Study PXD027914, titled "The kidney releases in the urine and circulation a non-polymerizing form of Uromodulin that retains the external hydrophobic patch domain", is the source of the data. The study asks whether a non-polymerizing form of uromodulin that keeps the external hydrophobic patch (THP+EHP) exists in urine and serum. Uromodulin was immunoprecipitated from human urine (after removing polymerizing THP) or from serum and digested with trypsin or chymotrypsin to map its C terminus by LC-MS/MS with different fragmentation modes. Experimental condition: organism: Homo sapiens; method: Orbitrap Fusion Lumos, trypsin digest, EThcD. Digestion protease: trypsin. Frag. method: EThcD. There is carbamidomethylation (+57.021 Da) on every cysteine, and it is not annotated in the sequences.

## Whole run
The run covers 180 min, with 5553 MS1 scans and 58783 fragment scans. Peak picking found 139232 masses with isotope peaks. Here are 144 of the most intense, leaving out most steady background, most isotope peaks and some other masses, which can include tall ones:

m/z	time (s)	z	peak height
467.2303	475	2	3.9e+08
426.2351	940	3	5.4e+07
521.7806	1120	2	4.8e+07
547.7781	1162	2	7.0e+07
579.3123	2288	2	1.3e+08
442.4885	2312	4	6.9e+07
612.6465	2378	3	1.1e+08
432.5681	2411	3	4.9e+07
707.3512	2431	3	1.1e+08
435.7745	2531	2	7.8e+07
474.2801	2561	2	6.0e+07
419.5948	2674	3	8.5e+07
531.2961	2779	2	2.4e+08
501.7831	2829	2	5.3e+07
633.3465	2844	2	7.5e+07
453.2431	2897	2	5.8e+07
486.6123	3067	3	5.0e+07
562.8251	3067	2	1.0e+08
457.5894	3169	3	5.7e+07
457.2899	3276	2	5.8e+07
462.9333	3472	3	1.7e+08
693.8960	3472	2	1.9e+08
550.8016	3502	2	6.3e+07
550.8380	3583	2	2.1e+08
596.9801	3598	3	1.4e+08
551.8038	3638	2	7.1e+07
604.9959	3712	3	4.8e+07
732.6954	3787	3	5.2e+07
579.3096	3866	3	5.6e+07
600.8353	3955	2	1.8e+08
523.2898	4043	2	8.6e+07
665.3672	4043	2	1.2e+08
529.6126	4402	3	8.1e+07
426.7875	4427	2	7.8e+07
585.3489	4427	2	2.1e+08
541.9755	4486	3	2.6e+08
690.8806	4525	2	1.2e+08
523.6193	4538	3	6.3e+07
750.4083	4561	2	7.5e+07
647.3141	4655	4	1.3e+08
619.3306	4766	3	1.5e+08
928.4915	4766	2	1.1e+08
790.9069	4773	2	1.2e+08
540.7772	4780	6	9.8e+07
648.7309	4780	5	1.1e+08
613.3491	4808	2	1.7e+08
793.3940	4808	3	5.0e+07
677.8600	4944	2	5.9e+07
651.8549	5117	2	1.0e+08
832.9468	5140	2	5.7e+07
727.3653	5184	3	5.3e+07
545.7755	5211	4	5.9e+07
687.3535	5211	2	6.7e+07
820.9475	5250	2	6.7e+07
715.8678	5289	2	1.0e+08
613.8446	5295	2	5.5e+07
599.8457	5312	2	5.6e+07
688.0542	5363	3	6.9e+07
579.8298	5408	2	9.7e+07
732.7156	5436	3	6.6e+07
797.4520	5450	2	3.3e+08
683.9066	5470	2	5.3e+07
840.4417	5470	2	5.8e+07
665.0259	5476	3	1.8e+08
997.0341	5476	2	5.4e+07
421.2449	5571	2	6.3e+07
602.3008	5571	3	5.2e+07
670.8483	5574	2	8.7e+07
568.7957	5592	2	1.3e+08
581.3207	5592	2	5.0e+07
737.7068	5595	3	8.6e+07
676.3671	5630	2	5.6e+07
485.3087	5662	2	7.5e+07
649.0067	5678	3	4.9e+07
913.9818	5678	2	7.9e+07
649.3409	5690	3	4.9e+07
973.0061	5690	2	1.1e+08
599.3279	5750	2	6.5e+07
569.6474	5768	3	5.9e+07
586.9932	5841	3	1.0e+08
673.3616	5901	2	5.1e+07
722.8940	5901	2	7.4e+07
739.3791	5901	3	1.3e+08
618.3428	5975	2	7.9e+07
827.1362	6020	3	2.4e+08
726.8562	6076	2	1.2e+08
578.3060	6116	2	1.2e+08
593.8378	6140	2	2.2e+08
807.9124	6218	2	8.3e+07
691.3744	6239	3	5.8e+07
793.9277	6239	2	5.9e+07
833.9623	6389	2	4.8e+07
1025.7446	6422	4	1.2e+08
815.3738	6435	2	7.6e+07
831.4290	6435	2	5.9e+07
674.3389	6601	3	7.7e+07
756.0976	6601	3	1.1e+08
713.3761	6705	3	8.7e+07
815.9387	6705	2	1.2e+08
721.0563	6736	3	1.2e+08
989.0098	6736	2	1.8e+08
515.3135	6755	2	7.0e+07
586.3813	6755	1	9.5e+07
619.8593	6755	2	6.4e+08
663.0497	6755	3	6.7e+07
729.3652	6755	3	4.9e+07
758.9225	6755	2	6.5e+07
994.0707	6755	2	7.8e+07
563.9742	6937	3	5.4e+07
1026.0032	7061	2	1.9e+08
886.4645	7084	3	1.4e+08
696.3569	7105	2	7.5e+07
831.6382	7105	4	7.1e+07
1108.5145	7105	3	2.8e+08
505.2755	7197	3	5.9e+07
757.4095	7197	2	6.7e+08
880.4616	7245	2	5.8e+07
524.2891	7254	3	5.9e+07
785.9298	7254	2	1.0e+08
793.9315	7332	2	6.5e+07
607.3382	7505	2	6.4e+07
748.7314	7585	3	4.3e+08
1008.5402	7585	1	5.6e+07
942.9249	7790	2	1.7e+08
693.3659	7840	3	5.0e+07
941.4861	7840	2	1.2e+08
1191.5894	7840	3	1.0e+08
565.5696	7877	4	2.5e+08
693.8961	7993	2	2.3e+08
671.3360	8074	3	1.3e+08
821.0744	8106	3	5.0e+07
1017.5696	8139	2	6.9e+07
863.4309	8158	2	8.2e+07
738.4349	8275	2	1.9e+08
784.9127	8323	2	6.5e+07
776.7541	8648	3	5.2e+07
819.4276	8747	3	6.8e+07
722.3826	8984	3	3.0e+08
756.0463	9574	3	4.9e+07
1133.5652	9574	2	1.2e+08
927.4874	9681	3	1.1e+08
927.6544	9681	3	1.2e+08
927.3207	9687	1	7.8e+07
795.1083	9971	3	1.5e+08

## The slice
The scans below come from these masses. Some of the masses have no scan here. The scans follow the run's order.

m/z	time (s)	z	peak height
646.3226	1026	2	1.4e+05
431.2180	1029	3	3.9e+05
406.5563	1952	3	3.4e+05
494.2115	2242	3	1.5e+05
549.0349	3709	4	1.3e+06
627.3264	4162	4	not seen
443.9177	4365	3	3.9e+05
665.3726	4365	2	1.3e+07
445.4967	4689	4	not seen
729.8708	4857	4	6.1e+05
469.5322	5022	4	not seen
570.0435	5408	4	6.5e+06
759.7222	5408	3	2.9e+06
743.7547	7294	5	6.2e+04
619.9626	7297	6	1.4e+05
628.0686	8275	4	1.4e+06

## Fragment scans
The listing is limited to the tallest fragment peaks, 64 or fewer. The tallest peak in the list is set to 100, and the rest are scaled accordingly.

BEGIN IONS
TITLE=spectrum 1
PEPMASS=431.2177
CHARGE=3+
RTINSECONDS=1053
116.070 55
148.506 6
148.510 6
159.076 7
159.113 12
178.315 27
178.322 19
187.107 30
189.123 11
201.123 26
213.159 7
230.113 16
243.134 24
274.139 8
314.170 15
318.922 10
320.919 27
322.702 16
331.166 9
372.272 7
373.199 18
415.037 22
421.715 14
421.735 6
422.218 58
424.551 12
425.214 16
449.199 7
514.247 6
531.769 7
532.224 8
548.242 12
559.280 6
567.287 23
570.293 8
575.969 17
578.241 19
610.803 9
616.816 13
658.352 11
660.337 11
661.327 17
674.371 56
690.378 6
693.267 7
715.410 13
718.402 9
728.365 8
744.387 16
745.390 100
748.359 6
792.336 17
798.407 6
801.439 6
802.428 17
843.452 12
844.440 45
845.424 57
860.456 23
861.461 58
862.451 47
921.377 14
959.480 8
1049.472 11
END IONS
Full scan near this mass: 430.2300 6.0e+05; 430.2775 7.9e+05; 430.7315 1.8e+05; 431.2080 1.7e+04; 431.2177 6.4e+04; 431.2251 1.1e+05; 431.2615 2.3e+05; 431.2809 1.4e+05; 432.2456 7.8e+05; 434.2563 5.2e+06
What each peak is: {"b_2": 159.076, "b_3": 230.113, "z_3": 372.272, "y_7-H2O^2": 421.735, "parent-H2O^3": 425.214, "c_5": 449.199, "y_9^2": 531.769, "z_10^2": 559.280, "y_10^2": 567.287, "c_6": 578.241, "y_11^2": 610.803, "c_7": 693.267, "z_6": 715.410, "c_8": 792.336, "y_7-NH3": 843.452, "c_9": 921.377, "z_8": 959.480, "c_10": 1049.472}
Peptide call: ASASDEDVEKLK (confident, 99%)

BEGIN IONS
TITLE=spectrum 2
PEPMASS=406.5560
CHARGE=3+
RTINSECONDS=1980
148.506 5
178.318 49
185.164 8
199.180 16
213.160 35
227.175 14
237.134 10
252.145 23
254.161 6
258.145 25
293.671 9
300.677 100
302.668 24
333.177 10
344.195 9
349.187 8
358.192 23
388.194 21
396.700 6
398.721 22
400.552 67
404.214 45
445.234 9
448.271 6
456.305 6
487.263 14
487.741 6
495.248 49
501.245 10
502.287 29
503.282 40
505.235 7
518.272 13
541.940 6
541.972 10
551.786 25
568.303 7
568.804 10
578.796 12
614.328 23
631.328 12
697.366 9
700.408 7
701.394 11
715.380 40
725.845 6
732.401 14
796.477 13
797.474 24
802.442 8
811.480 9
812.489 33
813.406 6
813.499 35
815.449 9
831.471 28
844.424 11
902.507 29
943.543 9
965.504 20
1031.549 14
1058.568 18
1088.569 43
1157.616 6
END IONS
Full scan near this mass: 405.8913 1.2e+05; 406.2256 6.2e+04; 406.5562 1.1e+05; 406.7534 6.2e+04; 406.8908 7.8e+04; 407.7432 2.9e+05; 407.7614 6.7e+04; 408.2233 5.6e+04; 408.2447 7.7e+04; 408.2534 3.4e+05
What each peak is: {"b_2": 237.134, "y_5^2": 252.145, "c_2": 254.161, "y_6^2": 302.668, "y_3": 333.177, "b_6-H2O^2": 349.187, "b_6^2": 358.192, "z_4": 388.194, "b_7-H2O^2": 398.721, "parent-H2O^3": 400.552, "y_4": 404.214, "z_5": 487.263, "b_4": 501.245, "y_5": 503.282, "c_4": 518.272, "z_10^2": 551.786, "b_5": 614.328, "b_6-H2O": 697.366, "z_7": 701.394, "b_6": 715.380, "c_6": 732.401, "z_8": 802.442, "c_7": 831.471, "c_8": 902.507, "z_9": 965.504, "c_9": 1031.549, "c_10": 1088.569}
Peptide call: VHYTLTVAEGK (confident, 99%)

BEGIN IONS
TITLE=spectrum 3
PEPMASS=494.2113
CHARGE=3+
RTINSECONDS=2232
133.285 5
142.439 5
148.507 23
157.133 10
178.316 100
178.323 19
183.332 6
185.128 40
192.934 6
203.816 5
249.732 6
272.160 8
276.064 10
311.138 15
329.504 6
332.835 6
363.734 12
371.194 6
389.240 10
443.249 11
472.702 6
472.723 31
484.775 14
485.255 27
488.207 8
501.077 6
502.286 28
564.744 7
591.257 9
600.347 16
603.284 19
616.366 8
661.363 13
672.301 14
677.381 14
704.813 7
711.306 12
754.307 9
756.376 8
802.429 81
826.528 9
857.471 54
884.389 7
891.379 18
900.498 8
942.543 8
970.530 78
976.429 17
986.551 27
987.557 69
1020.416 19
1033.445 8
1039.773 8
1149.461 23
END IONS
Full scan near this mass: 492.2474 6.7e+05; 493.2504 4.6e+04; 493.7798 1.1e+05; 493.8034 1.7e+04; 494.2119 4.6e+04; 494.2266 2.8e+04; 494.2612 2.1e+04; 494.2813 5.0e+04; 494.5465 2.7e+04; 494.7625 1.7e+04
What each peak is: {"b_2": 276.064, "parent-H2O^3": 488.207, "z_5": 591.257, "y_10^2": 603.284, "c_7": 891.379, "z_8": 976.429, "c_8": 1020.416, "c_9": 1149.461}
Peptide call: DCVNFTHEEMAK (fairly confident, 90%)

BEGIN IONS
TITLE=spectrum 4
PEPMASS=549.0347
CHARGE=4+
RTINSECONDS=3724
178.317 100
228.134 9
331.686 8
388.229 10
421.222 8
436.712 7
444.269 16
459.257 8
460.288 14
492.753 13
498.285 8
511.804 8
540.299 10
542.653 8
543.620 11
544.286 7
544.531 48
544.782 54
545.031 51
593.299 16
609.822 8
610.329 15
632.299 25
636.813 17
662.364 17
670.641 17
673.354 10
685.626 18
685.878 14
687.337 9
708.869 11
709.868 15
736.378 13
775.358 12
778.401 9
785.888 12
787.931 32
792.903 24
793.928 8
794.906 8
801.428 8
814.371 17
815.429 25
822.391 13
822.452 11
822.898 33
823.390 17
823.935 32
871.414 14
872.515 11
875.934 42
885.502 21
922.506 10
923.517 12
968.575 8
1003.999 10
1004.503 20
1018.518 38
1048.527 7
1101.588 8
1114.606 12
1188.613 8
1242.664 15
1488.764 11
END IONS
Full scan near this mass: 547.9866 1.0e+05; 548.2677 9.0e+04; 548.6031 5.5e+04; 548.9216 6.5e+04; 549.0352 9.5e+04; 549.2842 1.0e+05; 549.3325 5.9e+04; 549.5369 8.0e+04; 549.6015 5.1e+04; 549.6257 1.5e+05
What each peak is: {"y_6-H2O^2": 331.686, "z_4": 444.269, "y_4": 460.288, "parent-H2O^4": 544.531, "parent-NH3^4": 544.782, "parent-NH3^4 13C": 545.031, "b_6": 593.299, "c_6": 610.329, "z_12^2": 636.813, "y_6-H2O": 662.364, "c_13^2": 673.354, "c_14^2": 708.869, "z_7": 778.401, "b_16^2": 785.888, "z_15^2": 792.903, "c_17^2": 875.934, "c_9": 922.506, "z_19^2": 1003.999, "z_19^2 13C": 1004.503, "c_20^2": 1018.518, "z_10": 1048.527}
Peptide call: LGDIGHAIQSHAQANGYSVVR (fairly confident, 90%)

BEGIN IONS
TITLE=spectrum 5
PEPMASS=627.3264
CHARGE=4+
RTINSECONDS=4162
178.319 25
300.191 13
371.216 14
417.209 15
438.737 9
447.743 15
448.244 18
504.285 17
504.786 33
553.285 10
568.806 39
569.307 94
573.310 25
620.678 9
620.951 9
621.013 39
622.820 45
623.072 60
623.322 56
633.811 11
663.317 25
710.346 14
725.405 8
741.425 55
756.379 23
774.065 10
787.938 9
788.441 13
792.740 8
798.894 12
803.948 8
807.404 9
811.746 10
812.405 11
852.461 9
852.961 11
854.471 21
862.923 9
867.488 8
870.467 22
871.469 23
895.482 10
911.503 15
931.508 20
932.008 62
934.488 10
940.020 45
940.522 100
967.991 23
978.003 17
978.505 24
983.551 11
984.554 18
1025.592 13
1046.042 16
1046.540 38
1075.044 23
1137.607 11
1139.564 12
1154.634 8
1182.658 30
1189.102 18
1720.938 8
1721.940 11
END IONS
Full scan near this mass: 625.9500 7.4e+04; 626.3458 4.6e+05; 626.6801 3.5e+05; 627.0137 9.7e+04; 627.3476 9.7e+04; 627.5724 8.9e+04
What each peak is: {"internal VVT": 300.191, "c_5": 417.209, "b_10-H2O^2": 438.737, "b_10^2": 447.743, "z_5": 553.285, "y_5": 569.307, "c_6": 573.310, "parent-H2O^4": 622.820, "parent-NH3^4": 623.072, "parent-NH3^4 13C": 623.322, "z_12^2": 663.317, "y_14^2": 756.379, "z_23^3": 792.740, "z_15^2": 798.894, "c_17^2": 803.948, "z_24^3": 811.746, "z_17^2": 862.923, "c_10": 911.503, "c_19^2": 934.488, "z_19^2": 967.991, "c_20^2": 978.003, "b_11-NH3": 978.505, "z_20^2": 1046.042, "c_21^2": 1046.540, "c_22^2": 1075.044, "c_23^2": 1139.564, "c_13": 1182.658, "c_24^2": 1189.102}
Peptide call: GGGLDRLPAGTGIEPVVTCSHGEVK (confident, 99%)

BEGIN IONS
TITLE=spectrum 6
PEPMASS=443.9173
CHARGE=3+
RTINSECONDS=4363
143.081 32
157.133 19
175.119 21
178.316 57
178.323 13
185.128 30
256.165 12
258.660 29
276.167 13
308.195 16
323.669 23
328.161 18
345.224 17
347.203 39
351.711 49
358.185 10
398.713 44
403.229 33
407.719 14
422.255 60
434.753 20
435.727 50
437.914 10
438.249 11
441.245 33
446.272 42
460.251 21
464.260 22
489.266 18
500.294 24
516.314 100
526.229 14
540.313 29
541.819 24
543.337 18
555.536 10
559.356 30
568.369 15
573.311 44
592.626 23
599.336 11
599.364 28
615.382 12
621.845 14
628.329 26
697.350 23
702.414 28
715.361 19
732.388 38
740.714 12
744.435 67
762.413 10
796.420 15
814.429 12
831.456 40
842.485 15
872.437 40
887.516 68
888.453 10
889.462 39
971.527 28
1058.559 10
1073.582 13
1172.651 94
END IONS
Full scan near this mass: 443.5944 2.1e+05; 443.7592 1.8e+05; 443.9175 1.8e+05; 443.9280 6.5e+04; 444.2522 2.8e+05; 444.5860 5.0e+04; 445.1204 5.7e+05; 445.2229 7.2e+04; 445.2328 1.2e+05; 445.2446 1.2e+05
What each peak is: {"a_2": 157.133, "y_1": 175.119, "b_2": 185.128, "b_3": 256.165, "y_4^2": 258.660, "y_5^2": 308.195, "y_6^2": 351.711, "y_3": 403.229, "parent-H2O^3": 437.914, "parent-H2O^3 13C": 438.249, "c_5": 489.266, "z_4": 500.294, "y_4": 516.314, "y_11^2": 573.311, "z_5": 599.364, "y_5": 615.382, "z_12^2": 621.845, "b_7": 628.329, "b_8-H2O": 697.350, "y_6": 702.414, "b_8": 715.361, "c_8": 732.388, "b_9-H2O": 796.420, "b_9": 814.429, "c_9": 831.456, "z_8": 842.485, "z_9": 971.527, "z_10": 1058.559, "c_11": 1073.582, "c_12": 1172.651}
Peptide call: ALASEGVSVIEVR (confident, 99%)

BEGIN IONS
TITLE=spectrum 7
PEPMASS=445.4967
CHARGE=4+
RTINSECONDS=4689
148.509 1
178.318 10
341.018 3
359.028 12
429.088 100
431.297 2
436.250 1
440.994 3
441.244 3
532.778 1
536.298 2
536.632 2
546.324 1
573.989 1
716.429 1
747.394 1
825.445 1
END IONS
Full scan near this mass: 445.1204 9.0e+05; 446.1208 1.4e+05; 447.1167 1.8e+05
What each peak is: {"c_4": 431.297, "parent-H2O^4": 440.994, "parent-NH3^4": 441.244, "z_9^2": 532.778, "y_14^3": 536.298, "y_14^3 13C": 536.632, "c_5": 546.324, "c_7": 716.429, "y_13^2": 747.394, "c_15^2": 825.445}
Peptide call: ATLKDLGDAIDYTVRK (fairly confident, 90%)

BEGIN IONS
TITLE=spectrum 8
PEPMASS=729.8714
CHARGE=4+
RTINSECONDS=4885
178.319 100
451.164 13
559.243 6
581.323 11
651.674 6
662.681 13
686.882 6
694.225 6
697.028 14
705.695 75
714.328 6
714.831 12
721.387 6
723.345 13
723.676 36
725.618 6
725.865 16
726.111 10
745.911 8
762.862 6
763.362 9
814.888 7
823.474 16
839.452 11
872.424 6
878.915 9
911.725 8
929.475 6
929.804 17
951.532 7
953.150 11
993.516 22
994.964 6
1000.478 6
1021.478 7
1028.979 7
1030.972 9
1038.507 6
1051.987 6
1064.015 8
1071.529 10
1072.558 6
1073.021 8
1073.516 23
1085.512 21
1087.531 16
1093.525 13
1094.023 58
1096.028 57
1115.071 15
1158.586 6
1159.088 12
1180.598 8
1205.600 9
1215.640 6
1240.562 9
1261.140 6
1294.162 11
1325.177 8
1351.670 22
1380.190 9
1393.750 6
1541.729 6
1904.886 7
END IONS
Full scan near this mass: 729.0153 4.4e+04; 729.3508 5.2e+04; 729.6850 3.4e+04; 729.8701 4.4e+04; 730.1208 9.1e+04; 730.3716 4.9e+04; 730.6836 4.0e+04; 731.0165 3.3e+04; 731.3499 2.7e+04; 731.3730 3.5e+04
What each peak is: nothing assigned
Peptide call: unknown

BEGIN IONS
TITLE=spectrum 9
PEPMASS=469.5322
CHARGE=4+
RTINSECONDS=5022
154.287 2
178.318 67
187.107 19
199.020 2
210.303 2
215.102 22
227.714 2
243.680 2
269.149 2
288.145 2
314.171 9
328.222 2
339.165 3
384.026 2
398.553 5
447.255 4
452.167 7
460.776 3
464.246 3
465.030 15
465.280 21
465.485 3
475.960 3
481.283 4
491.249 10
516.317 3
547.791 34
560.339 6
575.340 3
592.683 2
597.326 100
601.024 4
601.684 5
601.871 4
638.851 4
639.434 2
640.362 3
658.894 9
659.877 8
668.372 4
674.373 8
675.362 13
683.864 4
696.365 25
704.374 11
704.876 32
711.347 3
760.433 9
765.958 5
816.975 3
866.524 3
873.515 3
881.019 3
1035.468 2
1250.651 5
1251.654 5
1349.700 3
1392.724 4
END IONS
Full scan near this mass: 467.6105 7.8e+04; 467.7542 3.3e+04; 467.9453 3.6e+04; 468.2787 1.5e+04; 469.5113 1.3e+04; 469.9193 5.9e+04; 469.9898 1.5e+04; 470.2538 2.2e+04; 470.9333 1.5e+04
What each peak is: {"c_4": 447.255, "parent-H2O^4": 465.030, "parent-H2O^4 13C": 465.280, "z_9^2": 481.283, "y_14^3": 516.317, "c_5": 560.339, "c_10^2": 575.340, "z_11^2": 601.871, "z_12^2": 658.894, "c_12^2": 668.372, "c_14^2": 760.433, "z_14^2": 765.958, "c_15^2": 816.975, "c_16^2": 873.515}
Peptide call: QSLTLNLKHPEGLAILK (confident, 99%)

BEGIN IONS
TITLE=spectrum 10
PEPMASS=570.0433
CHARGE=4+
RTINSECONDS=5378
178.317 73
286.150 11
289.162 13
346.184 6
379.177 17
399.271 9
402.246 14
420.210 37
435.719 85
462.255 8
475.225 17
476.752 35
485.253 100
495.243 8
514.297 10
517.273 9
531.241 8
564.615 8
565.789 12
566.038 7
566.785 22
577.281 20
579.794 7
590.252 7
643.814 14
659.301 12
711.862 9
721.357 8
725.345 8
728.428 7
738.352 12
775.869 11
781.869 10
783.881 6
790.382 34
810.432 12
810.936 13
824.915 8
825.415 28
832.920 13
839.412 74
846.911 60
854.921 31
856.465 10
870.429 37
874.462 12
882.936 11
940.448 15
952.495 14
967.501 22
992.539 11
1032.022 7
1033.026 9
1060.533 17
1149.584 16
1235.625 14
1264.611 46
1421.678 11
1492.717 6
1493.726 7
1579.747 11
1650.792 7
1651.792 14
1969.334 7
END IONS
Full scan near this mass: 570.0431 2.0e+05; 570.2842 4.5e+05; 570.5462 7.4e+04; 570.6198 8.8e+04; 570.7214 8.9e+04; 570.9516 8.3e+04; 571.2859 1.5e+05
What each peak is: {"c_4": 399.271, "y_8^2": 495.243, "c_5": 514.297, "z_4": 531.241, "parent-NH3^4": 565.789, "parent-NH3^4 13C": 566.038, "z_11^2": 643.814, "z_5": 659.301, "z_19^3": 721.357, "z_12^2": 725.345, "c_7": 728.428, "z_13^2": 775.869, "y_13^2": 783.881, "c_15^2": 810.432, "c_15^2 13C": 810.936, "c_16^2": 874.462, "z_15^2": 882.936, "z_16^2": 940.448, "c_17^2": 967.501, "c_9": 992.539, "c_18^2": 1032.022, "c_19^2": 1060.533, "z_14": 1651.792}
Peptide call: VKPGDLTTYEALADKQWEGR (confident, 99%)
Probably co-isolated: DRGEDALIVYDDLSK, 3+, precursor 570.28. Ions: y_4 462.255, y_5 577.281, y_7 839.412, b_8 870.429, y_8 952.495

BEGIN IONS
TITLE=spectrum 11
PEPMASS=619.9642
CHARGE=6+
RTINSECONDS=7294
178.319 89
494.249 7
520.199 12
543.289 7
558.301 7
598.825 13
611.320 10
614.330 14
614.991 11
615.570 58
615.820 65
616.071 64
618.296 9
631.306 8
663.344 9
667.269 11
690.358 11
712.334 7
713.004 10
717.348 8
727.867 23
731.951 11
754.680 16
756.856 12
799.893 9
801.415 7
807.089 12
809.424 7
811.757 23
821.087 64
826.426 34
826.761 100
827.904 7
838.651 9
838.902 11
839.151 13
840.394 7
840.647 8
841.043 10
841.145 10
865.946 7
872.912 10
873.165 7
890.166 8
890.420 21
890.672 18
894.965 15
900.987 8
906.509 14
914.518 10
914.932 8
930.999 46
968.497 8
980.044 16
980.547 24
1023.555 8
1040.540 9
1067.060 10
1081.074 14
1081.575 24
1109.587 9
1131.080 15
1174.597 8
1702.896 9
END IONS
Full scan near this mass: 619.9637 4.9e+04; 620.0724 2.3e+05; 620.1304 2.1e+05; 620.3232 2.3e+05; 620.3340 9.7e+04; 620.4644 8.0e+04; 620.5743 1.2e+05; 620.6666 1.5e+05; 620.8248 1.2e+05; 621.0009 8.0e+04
What each peak is: {"c_10^2": 598.825, "c_11^2": 663.344, "c_18^3": 712.334, "c_12^2": 727.867, "z_20^3": 754.680, "c_14^2": 799.893, "c_9": 1040.540}
Peptide call: YANDLVSFIREESGDHFHVEVAAYPEMHPQAR (tentative, 60%); none of these (tentative, 40%)

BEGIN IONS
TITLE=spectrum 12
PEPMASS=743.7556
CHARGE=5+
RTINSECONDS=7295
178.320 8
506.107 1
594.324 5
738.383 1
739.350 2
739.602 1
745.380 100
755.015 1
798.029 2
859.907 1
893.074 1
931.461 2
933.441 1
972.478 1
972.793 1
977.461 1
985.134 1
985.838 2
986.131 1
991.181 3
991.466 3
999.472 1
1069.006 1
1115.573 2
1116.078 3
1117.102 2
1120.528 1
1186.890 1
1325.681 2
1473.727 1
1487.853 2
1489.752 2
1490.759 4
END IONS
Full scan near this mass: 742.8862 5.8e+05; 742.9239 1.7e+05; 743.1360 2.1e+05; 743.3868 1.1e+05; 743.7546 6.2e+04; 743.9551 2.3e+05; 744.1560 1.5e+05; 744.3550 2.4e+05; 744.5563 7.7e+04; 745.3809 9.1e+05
What each peak is: {"z_15^2": 859.907, "z_16^2": 933.441, "c_17^2": 999.472, "c_11": 1325.681}
Peptide call: YANDLVSFIREESGDHFHVEVAAYPEMHPQAR (tentative, 60%); none of these (tentative, 40%)

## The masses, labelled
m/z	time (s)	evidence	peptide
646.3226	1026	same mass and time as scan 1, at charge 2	ASASDEDVEKLK
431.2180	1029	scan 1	ASASDEDVEKLK
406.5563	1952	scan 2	VHYTLTVAEGK
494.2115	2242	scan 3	DCVNFTHEEMAK
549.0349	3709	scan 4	LGDIGHAIQSHAQANGYSVVR
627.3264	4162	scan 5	GGGLDRLPAGTGIEPVVTCSHGEVK
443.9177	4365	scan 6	ALASEGVSVIEVR
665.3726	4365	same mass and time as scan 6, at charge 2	ALASEGVSVIEVR
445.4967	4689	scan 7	ATLKDLGDAIDYTVRK
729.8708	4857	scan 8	unassigned
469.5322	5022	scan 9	QSLTLNLKHPEGLAILK
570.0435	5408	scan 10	VKPGDLTTYEALADKQWEGR
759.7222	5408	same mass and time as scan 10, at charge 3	VKPGDLTTYEALADKQWEGR
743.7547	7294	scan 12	YANDLVSFIREESGDHFHVEVAAYPEMHPQAR (uncertain)
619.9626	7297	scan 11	YANDLVSFIREESGDHFHVEVAAYPEMHPQAR (uncertain)
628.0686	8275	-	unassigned